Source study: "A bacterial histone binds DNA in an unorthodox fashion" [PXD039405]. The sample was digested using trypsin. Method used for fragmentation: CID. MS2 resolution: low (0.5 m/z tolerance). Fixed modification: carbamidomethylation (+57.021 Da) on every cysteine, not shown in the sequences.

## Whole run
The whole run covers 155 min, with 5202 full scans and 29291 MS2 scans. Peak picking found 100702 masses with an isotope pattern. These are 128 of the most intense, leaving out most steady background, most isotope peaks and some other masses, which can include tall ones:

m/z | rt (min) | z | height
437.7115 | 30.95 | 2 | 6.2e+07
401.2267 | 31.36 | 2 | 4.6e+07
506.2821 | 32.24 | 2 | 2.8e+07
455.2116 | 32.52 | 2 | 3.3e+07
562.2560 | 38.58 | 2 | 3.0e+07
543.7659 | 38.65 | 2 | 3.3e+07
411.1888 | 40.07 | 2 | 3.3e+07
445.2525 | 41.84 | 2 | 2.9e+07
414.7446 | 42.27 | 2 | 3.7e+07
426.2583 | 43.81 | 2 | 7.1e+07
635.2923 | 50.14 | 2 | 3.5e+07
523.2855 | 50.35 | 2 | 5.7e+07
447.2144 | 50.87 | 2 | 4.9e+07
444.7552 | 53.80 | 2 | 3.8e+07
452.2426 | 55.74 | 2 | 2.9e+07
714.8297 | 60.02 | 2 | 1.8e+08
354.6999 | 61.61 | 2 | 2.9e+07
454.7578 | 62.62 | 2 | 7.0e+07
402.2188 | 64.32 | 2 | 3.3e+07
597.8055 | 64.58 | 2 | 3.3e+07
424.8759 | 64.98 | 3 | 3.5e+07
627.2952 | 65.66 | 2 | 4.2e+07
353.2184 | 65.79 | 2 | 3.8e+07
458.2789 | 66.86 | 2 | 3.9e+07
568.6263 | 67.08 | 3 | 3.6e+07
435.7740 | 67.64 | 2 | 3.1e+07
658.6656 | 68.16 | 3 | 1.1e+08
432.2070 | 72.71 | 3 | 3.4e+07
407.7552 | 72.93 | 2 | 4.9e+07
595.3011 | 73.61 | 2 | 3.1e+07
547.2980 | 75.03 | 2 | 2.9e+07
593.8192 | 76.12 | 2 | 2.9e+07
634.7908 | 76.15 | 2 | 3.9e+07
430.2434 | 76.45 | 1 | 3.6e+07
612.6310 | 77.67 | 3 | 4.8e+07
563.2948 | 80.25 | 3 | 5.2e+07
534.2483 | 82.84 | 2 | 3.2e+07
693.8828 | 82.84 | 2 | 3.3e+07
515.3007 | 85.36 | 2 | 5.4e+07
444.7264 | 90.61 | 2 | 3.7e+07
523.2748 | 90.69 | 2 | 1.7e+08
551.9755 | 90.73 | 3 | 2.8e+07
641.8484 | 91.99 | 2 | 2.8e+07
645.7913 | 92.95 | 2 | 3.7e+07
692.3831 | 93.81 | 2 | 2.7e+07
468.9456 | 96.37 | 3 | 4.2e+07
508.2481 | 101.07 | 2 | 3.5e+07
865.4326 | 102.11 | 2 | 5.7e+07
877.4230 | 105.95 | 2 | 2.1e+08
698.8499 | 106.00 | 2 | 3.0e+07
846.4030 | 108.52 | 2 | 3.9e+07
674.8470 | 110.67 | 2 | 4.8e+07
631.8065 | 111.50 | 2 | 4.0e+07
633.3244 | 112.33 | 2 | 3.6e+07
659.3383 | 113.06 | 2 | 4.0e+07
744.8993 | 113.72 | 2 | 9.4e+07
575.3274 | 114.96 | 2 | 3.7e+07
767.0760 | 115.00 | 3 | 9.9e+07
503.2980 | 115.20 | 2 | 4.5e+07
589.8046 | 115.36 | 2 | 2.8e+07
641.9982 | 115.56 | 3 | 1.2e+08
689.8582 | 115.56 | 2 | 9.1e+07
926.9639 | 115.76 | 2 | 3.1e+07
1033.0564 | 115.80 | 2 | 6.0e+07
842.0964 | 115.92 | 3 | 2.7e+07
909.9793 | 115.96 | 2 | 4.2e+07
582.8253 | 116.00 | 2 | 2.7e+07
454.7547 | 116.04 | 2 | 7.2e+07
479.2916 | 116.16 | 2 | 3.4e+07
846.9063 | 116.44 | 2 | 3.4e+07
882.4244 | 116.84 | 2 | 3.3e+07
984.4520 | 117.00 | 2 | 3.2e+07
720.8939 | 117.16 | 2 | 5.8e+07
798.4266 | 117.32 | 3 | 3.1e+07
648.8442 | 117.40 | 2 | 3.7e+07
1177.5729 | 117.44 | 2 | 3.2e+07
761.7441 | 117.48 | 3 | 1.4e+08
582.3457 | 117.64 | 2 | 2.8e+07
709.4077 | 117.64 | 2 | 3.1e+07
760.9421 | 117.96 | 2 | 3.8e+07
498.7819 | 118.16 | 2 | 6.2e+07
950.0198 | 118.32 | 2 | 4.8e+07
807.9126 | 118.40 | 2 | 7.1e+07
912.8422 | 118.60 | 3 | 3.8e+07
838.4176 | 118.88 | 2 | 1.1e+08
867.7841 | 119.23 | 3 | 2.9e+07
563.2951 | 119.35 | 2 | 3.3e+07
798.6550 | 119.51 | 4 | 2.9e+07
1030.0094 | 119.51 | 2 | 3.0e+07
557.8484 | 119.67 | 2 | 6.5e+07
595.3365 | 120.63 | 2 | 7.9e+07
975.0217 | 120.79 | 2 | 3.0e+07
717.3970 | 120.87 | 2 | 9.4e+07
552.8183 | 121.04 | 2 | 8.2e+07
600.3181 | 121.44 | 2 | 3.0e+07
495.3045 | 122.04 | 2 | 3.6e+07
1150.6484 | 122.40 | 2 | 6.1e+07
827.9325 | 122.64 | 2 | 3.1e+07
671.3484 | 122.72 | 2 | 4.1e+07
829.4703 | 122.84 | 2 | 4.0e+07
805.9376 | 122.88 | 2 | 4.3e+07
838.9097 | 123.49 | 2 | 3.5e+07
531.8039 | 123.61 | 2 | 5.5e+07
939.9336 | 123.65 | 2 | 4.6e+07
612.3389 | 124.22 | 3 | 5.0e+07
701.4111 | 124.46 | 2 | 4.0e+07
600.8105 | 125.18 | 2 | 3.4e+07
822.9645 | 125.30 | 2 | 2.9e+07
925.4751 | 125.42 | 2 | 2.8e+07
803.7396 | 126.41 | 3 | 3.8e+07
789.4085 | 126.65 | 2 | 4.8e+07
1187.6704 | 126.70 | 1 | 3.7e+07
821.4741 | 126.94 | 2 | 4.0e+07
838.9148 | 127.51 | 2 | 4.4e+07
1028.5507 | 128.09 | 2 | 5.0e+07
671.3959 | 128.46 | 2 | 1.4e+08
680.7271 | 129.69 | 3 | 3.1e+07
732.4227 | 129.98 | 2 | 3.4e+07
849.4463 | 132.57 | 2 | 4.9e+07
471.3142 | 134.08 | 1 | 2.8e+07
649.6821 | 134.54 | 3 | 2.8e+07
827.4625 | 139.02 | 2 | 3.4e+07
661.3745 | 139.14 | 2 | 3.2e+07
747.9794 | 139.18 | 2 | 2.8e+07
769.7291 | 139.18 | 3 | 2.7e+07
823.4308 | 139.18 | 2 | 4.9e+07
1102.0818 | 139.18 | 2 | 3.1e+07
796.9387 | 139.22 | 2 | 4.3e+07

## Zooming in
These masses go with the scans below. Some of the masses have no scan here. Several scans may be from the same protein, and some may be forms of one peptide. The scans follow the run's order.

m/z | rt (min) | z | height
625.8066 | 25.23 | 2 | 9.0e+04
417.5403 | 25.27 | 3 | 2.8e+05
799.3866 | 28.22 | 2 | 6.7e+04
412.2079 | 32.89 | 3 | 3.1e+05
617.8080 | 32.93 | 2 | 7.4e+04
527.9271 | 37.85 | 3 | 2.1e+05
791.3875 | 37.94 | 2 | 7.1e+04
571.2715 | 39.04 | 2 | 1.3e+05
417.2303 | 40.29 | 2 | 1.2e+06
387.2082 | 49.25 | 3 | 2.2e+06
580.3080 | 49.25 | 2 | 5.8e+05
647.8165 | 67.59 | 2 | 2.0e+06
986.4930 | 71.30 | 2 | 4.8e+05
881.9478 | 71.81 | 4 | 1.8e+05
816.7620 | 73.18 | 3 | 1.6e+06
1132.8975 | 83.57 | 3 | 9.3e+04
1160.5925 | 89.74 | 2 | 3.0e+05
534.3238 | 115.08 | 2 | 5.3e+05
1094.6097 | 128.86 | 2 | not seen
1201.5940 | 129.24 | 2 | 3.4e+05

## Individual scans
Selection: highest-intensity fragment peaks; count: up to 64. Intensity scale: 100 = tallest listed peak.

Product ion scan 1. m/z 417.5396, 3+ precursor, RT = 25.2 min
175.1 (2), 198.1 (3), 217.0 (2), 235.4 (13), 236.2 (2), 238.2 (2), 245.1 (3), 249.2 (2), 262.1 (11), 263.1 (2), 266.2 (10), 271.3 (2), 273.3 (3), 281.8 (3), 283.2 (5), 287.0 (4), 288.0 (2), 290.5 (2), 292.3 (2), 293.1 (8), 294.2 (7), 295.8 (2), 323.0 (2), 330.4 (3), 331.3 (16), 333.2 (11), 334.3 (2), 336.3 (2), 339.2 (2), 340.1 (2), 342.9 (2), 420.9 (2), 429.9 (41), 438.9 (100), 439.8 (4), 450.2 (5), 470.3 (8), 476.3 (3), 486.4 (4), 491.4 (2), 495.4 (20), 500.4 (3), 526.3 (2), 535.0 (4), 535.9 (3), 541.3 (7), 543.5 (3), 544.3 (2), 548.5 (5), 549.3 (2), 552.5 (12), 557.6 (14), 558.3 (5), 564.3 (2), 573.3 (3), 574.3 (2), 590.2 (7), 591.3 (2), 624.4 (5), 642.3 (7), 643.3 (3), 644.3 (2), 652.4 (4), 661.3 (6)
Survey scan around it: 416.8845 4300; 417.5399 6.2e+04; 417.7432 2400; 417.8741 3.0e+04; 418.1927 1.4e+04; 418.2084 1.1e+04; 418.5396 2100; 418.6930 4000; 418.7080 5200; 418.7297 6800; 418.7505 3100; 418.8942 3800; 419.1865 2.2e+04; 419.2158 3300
Explained peaks: {"y1": 175.1, "y3": 333.2, "y4": 470.3, "y5": 541.3, "y6": 642.3, "y8^2": 438.9, "y10^2": 552.5, "y8-H2O^2": 429.9, "y2 or b2": 262.1, "y9^2 or b9^2": 495.4, "y6 M+1": 643.3}
Sequences that fit:
- M[+15.9949]NLPHTAHASR [almost certain]
From: Putative inactivated Zn-dependent peptidase, PMBA ortholog (pmbA, Q6MPA0)

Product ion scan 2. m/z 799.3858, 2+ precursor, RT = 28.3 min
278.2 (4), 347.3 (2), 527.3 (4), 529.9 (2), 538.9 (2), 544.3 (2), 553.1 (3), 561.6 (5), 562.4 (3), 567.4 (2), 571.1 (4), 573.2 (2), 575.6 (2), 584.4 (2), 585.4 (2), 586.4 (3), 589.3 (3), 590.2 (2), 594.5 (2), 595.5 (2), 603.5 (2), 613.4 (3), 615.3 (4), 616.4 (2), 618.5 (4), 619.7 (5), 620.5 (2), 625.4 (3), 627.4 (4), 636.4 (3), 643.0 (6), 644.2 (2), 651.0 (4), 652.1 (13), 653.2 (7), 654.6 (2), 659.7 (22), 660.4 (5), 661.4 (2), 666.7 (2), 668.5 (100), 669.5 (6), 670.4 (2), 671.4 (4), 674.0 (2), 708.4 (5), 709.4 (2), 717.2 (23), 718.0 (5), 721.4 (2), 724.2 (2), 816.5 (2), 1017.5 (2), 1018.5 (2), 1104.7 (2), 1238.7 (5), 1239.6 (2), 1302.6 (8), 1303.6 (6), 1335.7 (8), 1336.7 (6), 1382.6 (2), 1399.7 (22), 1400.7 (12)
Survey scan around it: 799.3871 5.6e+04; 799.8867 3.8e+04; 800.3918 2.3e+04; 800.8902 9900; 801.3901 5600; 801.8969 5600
Explained peaks: {"y3": 347.3, "y10": 1104.7, "y11^2": 603.5, "y12": 1302.6, "y12^2": 652.1, "y13": 1399.7, "b7": 668.5, "y13-NH3": 1382.6, "b3-H2O": 278.2, "b7 M+1": 669.5, "y12 M+1": 1303.6, "y13 M+1": 1400.7}
Sequences that fit:
- TPPPTSSNHGM[+15.9949]QSLK [almost certain]
From: Transcriptional regulator (Bd3830, Q6MGU1)

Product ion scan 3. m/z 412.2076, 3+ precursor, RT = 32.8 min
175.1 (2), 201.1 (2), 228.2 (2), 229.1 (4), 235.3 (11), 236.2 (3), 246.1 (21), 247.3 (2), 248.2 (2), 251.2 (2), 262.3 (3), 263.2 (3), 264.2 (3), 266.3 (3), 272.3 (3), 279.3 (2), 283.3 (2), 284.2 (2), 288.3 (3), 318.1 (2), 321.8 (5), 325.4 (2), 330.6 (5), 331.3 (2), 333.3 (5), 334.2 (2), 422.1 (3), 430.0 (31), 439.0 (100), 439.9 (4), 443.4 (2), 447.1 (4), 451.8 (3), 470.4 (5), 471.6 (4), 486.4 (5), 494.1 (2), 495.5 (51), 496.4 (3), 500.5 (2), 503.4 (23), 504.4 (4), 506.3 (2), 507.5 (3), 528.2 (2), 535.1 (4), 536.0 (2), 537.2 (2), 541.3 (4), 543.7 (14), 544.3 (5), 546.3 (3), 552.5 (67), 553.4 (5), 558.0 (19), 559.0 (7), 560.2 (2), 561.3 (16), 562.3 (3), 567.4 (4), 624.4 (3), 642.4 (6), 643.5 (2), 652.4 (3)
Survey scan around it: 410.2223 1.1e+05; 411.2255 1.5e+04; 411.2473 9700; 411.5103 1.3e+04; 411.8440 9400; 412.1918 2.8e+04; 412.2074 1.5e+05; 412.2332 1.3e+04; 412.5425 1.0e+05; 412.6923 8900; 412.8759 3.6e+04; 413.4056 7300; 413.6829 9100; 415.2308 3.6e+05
Compared with scan 1, this peptide measures about 16.00 Da lighter. Shared peaks include that scan's y1, y3, y4, y5, y6, y8^2 and y10^2.
Explained peaks: {"y1": 175.1, "y3": 333.3, "y4": 470.4, "y5": 541.3, "y6": 642.4, "y8^2": 439.0, "y9^2": 495.5, "y10^2": 552.5, "b2": 246.1, "y8-H2O^2": 430.0, "y10-H2O^2": 543.7, "y6 M+1": 643.5}
Sequences that fit:
- MNLPHTAHASR [almost certain]
From: Putative inactivated Zn-dependent peptidase, PMBA ortholog (pmbA, Q6MPA0)

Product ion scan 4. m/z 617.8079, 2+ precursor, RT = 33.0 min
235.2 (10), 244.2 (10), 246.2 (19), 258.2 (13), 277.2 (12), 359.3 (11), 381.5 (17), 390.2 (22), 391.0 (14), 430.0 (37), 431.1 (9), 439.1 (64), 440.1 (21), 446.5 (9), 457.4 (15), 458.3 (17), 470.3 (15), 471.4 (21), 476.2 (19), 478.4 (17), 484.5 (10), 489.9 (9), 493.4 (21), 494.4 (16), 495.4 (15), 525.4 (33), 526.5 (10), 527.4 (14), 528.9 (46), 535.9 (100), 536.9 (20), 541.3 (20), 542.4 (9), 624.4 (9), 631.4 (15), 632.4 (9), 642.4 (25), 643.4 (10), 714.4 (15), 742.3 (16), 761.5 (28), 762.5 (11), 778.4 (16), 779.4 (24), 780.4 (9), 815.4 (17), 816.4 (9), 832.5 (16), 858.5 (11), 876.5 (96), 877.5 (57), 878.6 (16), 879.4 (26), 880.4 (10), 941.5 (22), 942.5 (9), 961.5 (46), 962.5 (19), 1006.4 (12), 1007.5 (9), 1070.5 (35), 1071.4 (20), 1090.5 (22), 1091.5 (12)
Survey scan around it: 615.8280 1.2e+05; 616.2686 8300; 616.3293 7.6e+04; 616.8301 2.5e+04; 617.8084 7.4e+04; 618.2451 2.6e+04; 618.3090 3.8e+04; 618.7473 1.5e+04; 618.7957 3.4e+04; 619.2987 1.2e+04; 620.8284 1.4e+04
The same neutral mass as scan 3, in a different charge state and at about the same time. Recurring here: that scan's b2, y4, y5, y6 and y8^2.
Explained peaks: {"y4": 470.3, "y5": 541.3, "y6": 642.4, "y7": 779.4, "y8": 876.5, "y8^2": 439.1, "b2": 246.2, "b3": 359.3, "y2-H2O": 244.2, "y6-H2O": 624.4, "y7-H2O": 761.5, "y8-H2O": 858.5, "y8-H2O^2": 430.0, "y5 M+1": 542.4, "y6 M+1": 643.4, "y7 M+1": 780.4, "y8 M+1": 877.5}
Sequences that fit:
- MNLPHTAHASR [almost certain]
From: Putative inactivated Zn-dependent peptidase, PMBA ortholog (pmbA, Q6MPA0)

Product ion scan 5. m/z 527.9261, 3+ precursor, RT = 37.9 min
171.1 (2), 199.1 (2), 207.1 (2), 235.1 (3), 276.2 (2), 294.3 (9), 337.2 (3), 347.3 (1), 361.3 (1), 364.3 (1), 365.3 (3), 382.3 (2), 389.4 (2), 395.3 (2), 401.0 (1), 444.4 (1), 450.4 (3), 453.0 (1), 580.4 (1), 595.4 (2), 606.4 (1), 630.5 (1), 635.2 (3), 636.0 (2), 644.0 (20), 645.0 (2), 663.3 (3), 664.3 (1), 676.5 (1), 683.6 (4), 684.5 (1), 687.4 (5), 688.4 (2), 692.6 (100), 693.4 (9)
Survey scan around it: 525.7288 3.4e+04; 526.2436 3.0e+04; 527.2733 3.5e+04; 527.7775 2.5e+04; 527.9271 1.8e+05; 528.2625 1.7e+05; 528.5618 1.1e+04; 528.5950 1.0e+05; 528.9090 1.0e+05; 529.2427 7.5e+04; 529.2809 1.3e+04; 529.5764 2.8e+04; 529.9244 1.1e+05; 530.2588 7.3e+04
Explained peaks: {"y6": 663.3, "y11^2": 595.4, "y12^2": 644.0, "y13^2": 692.6, "a4": 365.3, "y6 M+1": 664.3}
Sequences that fit:
- TPPPTSSNHGMQSLK [almost certain]
From: Transcriptional regulator (Bd3830, Q6MGU1)

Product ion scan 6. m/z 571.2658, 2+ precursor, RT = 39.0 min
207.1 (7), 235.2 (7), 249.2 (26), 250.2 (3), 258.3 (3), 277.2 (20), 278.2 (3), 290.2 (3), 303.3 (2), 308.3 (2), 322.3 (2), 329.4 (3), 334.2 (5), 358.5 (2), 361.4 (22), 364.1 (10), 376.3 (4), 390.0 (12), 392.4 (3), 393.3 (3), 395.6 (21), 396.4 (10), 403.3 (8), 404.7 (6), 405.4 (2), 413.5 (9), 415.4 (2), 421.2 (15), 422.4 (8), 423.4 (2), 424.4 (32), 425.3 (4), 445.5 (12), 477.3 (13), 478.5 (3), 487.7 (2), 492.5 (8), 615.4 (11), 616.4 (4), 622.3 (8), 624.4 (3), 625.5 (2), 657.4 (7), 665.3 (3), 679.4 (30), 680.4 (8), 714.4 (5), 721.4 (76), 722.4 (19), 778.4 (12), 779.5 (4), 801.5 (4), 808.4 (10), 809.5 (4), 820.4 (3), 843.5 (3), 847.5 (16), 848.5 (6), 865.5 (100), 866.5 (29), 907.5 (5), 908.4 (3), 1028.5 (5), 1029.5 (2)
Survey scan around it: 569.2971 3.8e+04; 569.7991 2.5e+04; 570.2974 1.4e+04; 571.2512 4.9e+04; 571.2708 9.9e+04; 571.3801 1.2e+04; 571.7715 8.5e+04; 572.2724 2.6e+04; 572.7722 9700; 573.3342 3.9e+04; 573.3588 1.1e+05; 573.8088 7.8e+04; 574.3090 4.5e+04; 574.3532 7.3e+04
Explained peaks: {"y3": 303.3, "y5": 477.3, "y6": 624.4, "y7": 721.4, "y7^2": 361.4, "y8": 808.4, "y9": 865.5, "y10": 1028.5, "b2": 277.2, "b3": 334.2, "b4": 421.2, "y9-H2O": 847.5, "y9-H2O^2": 424.4, "b4-H2O": 403.3, "a2": 249.2, "y5 M+1": 478.5, "y7 M+1": 722.4, "y8 M+1": 809.5, "y9 M+1": 866.5, "y10 M+1": 1029.5}
Sequences that fit:
- IYGSPM[+15.9949]SSAGR [highly likely]
From: Gst protein (gst, Q6MHF5)

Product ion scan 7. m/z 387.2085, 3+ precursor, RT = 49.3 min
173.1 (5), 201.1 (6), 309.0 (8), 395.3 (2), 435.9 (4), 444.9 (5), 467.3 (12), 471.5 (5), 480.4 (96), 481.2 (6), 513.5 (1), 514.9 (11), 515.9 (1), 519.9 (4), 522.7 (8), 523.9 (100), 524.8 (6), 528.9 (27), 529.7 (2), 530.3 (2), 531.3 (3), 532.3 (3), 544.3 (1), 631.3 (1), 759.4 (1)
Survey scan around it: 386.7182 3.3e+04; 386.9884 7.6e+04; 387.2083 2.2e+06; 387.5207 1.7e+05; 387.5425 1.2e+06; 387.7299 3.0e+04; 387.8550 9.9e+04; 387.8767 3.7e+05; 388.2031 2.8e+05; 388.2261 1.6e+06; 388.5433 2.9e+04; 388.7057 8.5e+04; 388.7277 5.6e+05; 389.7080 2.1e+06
Explained peaks: {"y5": 631.3, "y6": 759.4, "y7^2": 444.9, "y8^2": 480.4, "y9^2": 523.9, "b2": 201.1, "y7-H2O^2": 435.9, "y8-H2O^2": 471.5, "y9-H2O^2": 514.9, "a2": 173.1}
Sequences that fit:
- LSAEQVHTFK [almost certain]
From: Transcriptional regulator (Bd3830, Q6MGU1)

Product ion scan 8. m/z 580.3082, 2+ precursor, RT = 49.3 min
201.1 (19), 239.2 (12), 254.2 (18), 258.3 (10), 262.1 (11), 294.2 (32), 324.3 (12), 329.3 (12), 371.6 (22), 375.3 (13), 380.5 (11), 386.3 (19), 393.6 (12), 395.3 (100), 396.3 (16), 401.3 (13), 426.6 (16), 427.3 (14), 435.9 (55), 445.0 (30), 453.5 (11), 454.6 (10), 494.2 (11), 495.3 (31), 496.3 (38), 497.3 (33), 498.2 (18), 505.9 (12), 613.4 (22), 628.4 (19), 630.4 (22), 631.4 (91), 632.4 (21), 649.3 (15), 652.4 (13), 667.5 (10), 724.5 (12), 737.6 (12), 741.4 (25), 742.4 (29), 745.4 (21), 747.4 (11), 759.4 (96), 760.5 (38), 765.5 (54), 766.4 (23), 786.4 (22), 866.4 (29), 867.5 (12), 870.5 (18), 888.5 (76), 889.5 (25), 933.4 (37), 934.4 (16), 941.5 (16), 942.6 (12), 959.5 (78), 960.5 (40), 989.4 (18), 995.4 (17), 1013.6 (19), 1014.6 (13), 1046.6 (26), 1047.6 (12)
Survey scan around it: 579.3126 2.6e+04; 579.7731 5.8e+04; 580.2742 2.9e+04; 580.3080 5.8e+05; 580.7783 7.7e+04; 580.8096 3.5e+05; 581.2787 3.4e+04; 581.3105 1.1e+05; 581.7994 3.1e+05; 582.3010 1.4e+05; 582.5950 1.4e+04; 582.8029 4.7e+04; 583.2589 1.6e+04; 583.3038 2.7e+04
The same neutral mass as scan 7, at another charge and at about the same time. Shared peaks include scan 7's b2, y5, y6 and y7^2.
Explained peaks: {"y2": 294.2, "y3": 395.3, "y5": 631.4, "y6": 759.4, "y6^2": 380.5, "y7": 888.5, "y7^2": 445.0, "y8": 959.5, "y9": 1046.6, "b2": 201.1, "b4": 401.3, "b6": 628.4, "b7": 765.5, "b8": 866.4, "b9": 1013.6, "y5-H2O": 613.4, "y6-H2O": 741.4, "y6-NH3": 742.4, "y7-H2O": 870.5, "y8-H2O": 941.5, "b3-H2O": 254.2, "b7-H2O": 747.4, "y3 M+1": 396.3, "y5 M+1": 632.4, "y6 M+1": 760.5, "b7 M+1": 766.4, "b8 M+1": 867.5, "y7 M+1": 889.5, "y8-H2O M+1": 942.6, "y8 M+1": 960.5, "b9 M+1": 1014.6, "y9 M+1": 1047.6}
Sequences that fit:
- LSAEQVHTFK [almost certain]
From: Transcriptional regulator (Bd3830, Q6MGU1)

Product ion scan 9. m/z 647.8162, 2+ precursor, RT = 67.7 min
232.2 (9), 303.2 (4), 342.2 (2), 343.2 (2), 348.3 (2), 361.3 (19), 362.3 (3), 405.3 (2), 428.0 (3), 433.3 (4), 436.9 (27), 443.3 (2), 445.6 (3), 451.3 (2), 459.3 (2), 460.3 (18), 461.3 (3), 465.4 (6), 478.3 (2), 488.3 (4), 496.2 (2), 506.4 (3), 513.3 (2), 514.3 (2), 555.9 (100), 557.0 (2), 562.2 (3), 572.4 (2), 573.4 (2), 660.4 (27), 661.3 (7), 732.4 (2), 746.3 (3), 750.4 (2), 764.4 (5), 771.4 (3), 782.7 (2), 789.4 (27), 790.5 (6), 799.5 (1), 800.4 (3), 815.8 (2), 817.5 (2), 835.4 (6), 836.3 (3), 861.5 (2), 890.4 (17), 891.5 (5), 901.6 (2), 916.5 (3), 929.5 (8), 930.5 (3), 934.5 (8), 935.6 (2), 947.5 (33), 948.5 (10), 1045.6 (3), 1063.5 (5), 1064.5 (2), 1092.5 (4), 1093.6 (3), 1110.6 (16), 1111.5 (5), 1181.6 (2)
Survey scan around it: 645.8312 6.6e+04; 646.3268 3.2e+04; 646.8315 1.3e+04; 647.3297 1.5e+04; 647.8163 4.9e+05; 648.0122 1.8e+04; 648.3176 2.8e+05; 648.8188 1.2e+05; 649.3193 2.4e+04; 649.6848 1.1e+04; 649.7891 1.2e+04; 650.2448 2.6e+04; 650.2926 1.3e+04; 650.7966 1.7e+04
Explained peaks: {"y2": 232.2, "y3": 361.3, "y4": 460.3, "y6": 660.4, "y7": 789.4, "y8": 890.4, "y9": 947.5, "y10": 1110.6, "y10^2": 555.9, "y11": 1181.6, "b3": 348.3, "b4": 405.3, "b5": 506.4, "b7": 764.4, "b8": 835.4, "b9": 934.5, "b10": 1063.5, "y3-H2O": 343.2, "y7-H2O": 771.4, "y8-H2O^2": 436.9, "y9-H2O": 929.5, "y10-H2O": 1092.5, "b5-H2O": 488.3, "b7-H2O": 746.3, "b8-H2O": 817.5, "b9-H2O": 916.5, "b10-H2O": 1045.6, "a5": 478.3, "y3 M+1": 362.3, "y4 M+1": 461.3, "y6 M+1": 661.3, "y7 M+1": 790.5, "b8 M+1": 836.3, "y8 M+1": 891.5, "b9 M+1": 935.6, "y9 M+1": 948.5, "b10 M+1": 1064.5, "y10 M+1": 1111.5}
Sequences that fit:
- LAYGTEEAVEGR [almost certain]
From: 1,4-dihydroxy-2-naphthoyl-CoA synthase (menB, Q6MHP8)

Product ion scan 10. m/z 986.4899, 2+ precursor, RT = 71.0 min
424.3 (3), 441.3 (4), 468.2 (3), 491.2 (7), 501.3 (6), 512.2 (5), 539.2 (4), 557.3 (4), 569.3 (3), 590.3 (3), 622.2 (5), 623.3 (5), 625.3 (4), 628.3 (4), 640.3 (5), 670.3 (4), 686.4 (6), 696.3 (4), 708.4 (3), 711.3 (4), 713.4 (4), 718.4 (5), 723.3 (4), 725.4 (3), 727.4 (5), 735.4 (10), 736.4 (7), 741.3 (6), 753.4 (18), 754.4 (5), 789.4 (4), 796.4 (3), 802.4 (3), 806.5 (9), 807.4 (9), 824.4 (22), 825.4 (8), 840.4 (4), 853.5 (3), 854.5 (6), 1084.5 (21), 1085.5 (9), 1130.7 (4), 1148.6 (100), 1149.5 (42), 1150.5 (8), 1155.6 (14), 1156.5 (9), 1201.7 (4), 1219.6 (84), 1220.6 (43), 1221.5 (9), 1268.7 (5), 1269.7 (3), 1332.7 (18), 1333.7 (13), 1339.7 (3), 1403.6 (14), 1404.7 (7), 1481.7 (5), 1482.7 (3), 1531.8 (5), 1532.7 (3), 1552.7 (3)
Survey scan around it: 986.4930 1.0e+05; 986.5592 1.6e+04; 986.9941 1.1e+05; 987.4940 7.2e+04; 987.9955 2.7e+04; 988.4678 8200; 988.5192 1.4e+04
Explained peaks: {"y5": 491.2, "y6": 590.3, "y11": 1148.6, "y12": 1219.6, "y13": 1332.7, "y14": 1403.6, "y15": 1531.8, "b5": 441.3, "b6": 569.3, "b7": 640.3, "b8": 753.4, "b9": 824.4, "b15": 1481.7, "b16": 1552.7, "b5-NH3": 424.3, "b7-H2O": 622.2, "b8-H2O": 735.4, "b9-H2O": 806.5, "a8": 725.4, "a9": 796.4, "b8 M+1": 754.4, "b9 M+1": 825.4, "y11 M+1": 1149.5, "y12 M+1": 1220.6, "y13 M+1": 1333.7, "y14 M+1": 1404.7, "b15 M+1": 1482.7, "y15 M+1": 1532.7}
Sequences that fit:
- GPASQQAIAPTNM[+15.9949]VVATGDK [highly likely]
From: Putative inactivated Zn-dependent peptidase, PMBA ortholog (pmbA, Q6MPA0)

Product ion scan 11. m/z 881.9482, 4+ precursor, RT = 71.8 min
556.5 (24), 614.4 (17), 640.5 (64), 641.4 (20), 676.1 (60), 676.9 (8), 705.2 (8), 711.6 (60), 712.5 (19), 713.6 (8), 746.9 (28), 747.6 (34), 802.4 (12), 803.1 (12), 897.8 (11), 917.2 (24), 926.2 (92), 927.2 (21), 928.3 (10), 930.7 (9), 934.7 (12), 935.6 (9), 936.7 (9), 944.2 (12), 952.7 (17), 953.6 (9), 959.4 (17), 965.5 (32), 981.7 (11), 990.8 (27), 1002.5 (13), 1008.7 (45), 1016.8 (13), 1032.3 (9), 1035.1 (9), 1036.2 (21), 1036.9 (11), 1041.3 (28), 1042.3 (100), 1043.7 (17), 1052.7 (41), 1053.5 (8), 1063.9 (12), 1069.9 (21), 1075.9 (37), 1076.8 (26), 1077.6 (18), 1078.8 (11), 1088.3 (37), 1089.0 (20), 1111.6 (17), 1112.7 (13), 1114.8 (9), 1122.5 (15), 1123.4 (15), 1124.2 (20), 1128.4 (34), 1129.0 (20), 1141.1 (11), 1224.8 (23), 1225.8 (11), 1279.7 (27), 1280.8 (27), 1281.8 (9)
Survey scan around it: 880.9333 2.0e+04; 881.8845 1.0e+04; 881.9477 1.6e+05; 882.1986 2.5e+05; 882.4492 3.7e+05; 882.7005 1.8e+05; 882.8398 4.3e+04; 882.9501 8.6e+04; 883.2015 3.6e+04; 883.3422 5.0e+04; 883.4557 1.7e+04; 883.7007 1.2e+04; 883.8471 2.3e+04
Explained peaks: {"y5": 614.4, "y10": 1111.6, "y10^2": 556.5, "y12": 1279.7, "y12^2": 640.5, "y13^2": 676.1, "y14^2": 711.6, "y18^2": 897.8, "y19^2": 926.2, "y20^2": 990.8, "y21^2": 1041.3, "y26^2": 1224.8, "y30^3": 965.5, "y32^3": 1042.3, "y33^3": 1075.9, "y35^3": 1128.4, "b21^2": 952.7, "b23^2": 1052.7, "b24^2": 1088.3, "b20^2 or y19-H2O^2": 917.2, "y10 M+1": 1112.7}
Sequences that fit:
- AAGTTTESETKPAGAATEGTAEAAAPAPEATVTPIRK [almost certain]
From: Transcriptional regulator (Bd3830, Q6MGU1)

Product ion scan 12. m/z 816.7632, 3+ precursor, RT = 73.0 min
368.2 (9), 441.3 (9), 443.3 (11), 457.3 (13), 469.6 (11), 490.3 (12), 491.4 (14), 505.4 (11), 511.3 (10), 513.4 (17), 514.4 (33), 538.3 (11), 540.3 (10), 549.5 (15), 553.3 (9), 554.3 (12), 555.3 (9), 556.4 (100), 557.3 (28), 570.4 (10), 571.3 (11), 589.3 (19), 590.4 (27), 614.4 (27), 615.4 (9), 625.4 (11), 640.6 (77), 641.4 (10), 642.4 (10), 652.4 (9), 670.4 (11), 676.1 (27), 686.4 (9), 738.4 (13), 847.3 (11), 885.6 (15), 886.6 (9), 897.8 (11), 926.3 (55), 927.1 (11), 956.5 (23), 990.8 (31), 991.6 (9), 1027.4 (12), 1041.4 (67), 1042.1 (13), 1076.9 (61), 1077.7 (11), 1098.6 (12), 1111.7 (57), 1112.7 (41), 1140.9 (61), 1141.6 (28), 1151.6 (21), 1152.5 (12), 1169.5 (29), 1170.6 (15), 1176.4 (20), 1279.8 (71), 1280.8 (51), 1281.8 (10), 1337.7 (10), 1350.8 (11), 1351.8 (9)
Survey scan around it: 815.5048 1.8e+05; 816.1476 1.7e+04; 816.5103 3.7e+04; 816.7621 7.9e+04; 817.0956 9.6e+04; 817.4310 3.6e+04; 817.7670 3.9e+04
Against scan 11, this peptide measures about 1076.50 Da lighter. Shared peaks include scan 11's y10^2, y12, y12^2, y13^2, y18^2, y19^2, y20^2 and y21^2. Moved by the same mass, divided by the ion's charge: scan 11's b23^2 to 514.4 (b12^2 here).
Explained peaks: {"y4": 513.4, "y5": 614.4, "y8": 885.6, "y8^2": 443.3, "y10": 1111.7, "y10^2": 556.4, "y12": 1279.8, "y12^2": 640.6, "y13": 1350.8, "y13^2": 676.1, "y17^2": 847.3, "y18^2": 897.8, "y19^2": 926.3, "y20^2": 990.8, "y21^2": 1041.4, "y22^2": 1076.9, "y24^2": 1140.9, "y25^2": 1176.4, "b5": 368.2, "b11": 956.5, "b12^2": 514.4, "b13": 1098.6, "b14": 1169.5, "b16": 1337.7, "b9-H2O": 738.4, "a6": 441.3, "a7": 570.4, "b25^2 or b14-H2O": 1151.6, "y5 M+1": 615.4, "y8 M+1": 886.6, "y10 M+1": 1112.7, "b14 M+1": 1170.6, "y12 M+1": 1280.8, "y13 M+1": 1351.8}
Sequences that fit:
- PAGAATEGTAEAAAPAPEATVTPIRK [almost certain]
From: Transcriptional regulator (Bd3830, Q6MGU1)

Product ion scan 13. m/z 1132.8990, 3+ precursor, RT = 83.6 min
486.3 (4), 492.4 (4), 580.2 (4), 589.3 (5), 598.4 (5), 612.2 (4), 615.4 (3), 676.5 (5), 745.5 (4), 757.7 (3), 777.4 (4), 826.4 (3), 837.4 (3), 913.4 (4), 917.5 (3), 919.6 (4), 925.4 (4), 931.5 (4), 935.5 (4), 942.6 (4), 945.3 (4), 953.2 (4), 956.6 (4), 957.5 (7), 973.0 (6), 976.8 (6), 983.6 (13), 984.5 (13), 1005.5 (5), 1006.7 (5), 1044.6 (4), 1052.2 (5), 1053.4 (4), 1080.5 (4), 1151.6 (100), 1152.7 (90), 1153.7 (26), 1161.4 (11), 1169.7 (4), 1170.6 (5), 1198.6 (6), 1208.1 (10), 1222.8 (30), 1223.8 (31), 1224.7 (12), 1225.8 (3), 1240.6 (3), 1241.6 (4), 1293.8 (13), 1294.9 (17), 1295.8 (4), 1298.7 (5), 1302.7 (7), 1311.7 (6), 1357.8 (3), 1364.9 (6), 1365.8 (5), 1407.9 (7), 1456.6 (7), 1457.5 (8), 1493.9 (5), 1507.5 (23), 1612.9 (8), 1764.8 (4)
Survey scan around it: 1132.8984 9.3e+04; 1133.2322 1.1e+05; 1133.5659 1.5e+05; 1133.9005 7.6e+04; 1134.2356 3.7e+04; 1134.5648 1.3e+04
Relative to scan 11, the neutral mass is about 128.09 Da lighter. Shifted by that mass, divided by the ion's charge: scan 11's y10 to 983.6 (y9 here), y10^2 to 492.4 (y9^2 here), y12 to 1151.6 (y11 here).
Explained peaks: {"y7": 757.7, "y9": 983.6, "y9^2": 492.4, "y11": 1151.6, "y12": 1222.8, "y13": 1293.8, "y14": 1364.9, "y15": 1493.9, "b14": 1302.7, "b10-H2O": 931.5, "b29-H2O^2": 1311.7, "y11 M+1": 1152.7, "y14 M+1": 1365.8}
Sequences that fit:
- AAGTTTESETKPAGAATEGTAEAAAPAPEATVTPIR [highly likely]
From: Transcriptional regulator (Bd3830, Q6MGU1)

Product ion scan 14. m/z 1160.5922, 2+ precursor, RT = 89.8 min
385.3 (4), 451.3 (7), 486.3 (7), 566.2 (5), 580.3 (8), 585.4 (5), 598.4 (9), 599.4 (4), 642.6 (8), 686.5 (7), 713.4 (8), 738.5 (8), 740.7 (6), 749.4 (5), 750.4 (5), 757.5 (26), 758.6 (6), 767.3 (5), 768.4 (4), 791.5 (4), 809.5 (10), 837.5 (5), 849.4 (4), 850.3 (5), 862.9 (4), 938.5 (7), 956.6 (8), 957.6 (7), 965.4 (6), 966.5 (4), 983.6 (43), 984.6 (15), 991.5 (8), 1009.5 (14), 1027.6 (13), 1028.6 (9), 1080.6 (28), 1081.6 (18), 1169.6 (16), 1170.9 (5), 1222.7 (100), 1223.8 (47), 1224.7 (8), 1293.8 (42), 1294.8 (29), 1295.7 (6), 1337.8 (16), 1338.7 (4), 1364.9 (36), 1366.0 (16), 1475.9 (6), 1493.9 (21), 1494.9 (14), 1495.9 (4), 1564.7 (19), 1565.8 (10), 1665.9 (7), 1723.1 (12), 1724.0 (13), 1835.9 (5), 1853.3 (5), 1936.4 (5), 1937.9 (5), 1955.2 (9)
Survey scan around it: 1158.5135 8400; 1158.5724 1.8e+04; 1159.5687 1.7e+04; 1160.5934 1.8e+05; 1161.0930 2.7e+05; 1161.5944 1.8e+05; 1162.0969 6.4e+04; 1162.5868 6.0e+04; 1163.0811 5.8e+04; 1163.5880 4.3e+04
Relative to scan 12, the neutral mass is about 128.10 Da lighter. Recurring here: that scan's b11, b14 and b16. Shifted by that mass: scan 12's y4 to 385.3 (y3 here), y5 to 486.3 (y4 here), y8 to 757.5 (y7 here), y10 to 983.6 (y9 here), y13 to 1222.7 (y12 here).
Explained peaks: {"y3": 385.3, "y4": 486.3, "y5": 585.4, "y6": 686.5, "y7": 757.5, "y9": 983.6, "y12": 1222.7, "y13": 1293.8, "y14": 1364.9, "y15": 1493.9, "y16": 1564.7, "y17": 1665.9, "y18": 1723.1, "b7": 598.4, "b11": 956.6, "b12": 1027.6, "b14": 1169.6, "b16": 1337.8, "y15-H2O": 1475.9, "b6-H2O": 451.3, "b7-H2O": 580.3, "b9-H2O": 738.5, "b10-H2O": 809.5, "b11-H2O": 938.5, "b12-H2O": 1009.5, "b13-H2O": 1080.6, "b7 M+1": 599.4, "y7 M+1": 758.6, "y9 M+1": 984.6, "b12 M+1": 1028.6, "b13-H2O M+1": 1081.6, "y12 M+1": 1223.8, "y13 M+1": 1294.8, "b16 M+1": 1338.7, "y14 M+1": 1366.0, "y15 M+1": 1494.9, "y16 M+1": 1565.8, "y18 M+1": 1724.0}
Sequences that fit:
- PAGAATEGTAEAAAPAPEATVTPIR [almost certain]
From: Transcriptional regulator (Bd3830, Q6MGU1)

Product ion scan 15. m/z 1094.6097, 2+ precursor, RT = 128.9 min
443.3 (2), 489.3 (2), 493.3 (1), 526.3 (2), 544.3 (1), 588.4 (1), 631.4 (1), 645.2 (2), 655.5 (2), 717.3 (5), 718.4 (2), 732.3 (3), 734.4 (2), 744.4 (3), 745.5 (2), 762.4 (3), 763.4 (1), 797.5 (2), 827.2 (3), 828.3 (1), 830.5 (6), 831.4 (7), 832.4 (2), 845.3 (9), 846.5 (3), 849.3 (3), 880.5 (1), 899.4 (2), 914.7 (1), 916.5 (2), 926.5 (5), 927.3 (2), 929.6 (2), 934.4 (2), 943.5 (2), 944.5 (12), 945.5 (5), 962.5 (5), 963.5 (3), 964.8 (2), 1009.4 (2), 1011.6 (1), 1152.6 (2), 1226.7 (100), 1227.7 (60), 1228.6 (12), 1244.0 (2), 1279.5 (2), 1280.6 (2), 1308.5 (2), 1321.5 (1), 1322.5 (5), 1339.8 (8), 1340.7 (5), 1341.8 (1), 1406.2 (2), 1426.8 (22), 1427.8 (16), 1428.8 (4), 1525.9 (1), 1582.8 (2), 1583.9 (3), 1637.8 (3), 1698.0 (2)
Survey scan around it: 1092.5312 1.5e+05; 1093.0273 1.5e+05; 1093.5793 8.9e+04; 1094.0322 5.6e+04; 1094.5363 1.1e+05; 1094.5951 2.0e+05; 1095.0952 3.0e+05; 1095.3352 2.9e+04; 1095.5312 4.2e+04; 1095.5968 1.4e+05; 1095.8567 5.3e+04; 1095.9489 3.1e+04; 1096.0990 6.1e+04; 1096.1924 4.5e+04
Explained peaks: no assignments
Sequences that fit: none found

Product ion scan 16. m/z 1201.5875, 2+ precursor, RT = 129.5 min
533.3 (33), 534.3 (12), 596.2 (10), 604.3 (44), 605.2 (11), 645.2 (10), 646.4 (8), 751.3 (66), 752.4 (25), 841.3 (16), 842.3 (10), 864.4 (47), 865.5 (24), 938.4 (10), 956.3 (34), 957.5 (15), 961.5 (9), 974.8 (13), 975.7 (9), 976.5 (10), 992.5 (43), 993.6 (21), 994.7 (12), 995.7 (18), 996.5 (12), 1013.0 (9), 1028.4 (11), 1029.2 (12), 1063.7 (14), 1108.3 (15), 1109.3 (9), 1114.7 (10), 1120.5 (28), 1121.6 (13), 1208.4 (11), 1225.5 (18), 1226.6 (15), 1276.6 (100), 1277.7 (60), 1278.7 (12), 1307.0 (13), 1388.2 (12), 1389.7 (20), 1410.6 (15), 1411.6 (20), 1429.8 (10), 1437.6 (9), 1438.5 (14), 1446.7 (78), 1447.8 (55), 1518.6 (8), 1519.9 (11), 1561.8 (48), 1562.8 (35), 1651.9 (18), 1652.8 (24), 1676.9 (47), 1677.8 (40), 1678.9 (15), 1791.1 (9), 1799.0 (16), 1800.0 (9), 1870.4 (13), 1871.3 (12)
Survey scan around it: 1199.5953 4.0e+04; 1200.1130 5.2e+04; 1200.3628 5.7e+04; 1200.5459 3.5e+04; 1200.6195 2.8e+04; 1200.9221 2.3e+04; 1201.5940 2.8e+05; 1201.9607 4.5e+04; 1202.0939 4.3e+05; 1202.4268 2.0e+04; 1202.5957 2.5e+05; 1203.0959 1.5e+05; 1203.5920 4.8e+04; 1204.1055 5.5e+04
Explained peaks: {"y5": 533.3, "y6": 604.3, "y7": 751.3, "y8": 864.4, "y9": 992.5, "y10": 1120.5, "y12": 1276.6, "y13": 1389.7, "y14": 1446.7, "y15": 1561.8, "y16": 1676.9, "b7": 841.3, "b8": 956.3, "b11": 1225.5, "b13": 1410.6, "b15": 1651.9, "b5-NH3": 596.2, "b8-H2O": 938.4, "y5 M+1": 534.3, "y6 M+1": 605.2, "y7 M+1": 752.4, "b7 M+1": 842.3, "y8 M+1": 865.5, "b8 M+1": 957.5, "y9 M+1": 993.6, "y10 M+1": 1121.6, "b11 M+1": 1226.6, "y12 M+1": 1277.7, "y14 M+1": 1447.8, "y15 M+1": 1562.8, "y16 M+1": 1677.8}
Sequences that fit:
- YGFNMIDDGLVGQQLFAGEATR [highly likely]

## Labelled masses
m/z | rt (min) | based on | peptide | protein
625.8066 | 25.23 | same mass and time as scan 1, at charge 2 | M[+15.9949]NLPHTAHASR | pmbA
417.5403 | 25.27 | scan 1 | M[+15.9949]NLPHTAHASR | pmbA
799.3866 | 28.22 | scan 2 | TPPPTSSNHGM[+15.9949]QSLK | Transcriptional regulator (Q6MGU1)
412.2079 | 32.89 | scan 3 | MNLPHTAHASR | pmbA
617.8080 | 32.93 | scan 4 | MNLPHTAHASR | pmbA
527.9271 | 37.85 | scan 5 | TPPPTSSNHGMQSLK | Transcriptional regulator (Q6MGU1)
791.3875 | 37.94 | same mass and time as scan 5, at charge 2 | TPPPTSSNHGMQSLK | Transcriptional regulator (Q6MGU1)
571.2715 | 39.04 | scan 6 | IYGSPM[+15.9949]SSAGR | gst
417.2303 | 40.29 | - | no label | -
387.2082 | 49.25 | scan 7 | LSAEQVHTFK | Transcriptional regulator (Q6MGU1)
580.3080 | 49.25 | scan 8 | LSAEQVHTFK | Transcriptional regulator (Q6MGU1)
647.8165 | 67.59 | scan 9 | LAYGTEEAVEGR | menB
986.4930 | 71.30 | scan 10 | GPASQQAIAPTNM[+15.9949]VVATGDK | pmbA
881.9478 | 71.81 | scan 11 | AAGTTTESETKPAGAATEGTAEAAAPAPEATVTPIRK | Transcriptional regulator (Q6MGU1)
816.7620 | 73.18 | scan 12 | PAGAATEGTAEAAAPAPEATVTPIRK | Transcriptional regulator (Q6MGU1)
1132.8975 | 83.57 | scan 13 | AAGTTTESETKPAGAATEGTAEAAAPAPEATVTPIR | Transcriptional regulator (Q6MGU1)
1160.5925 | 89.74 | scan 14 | PAGAATEGTAEAAAPAPEATVTPIR | Transcriptional regulator (Q6MGU1)
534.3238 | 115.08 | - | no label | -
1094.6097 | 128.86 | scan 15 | no label | -
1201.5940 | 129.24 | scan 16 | YGFNMIDDGLVGQQLFAGEATR | -

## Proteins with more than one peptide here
- Scans 1, 3, 4 and 10: 2 peptides of Putative inactivated Zn-dependent peptidase, PMBA ortholog (pmbA, Q6MPA0). These scans cover residues 321-351 of its 447 residues.
- Scans 2, 5, 7, 8, 11, 12, 13 and 14: 6 peptides of Transcriptional regulator (Bd3830, Q6MGU1). These scans cover residues 93-144 and 327-336 of its 374 residues.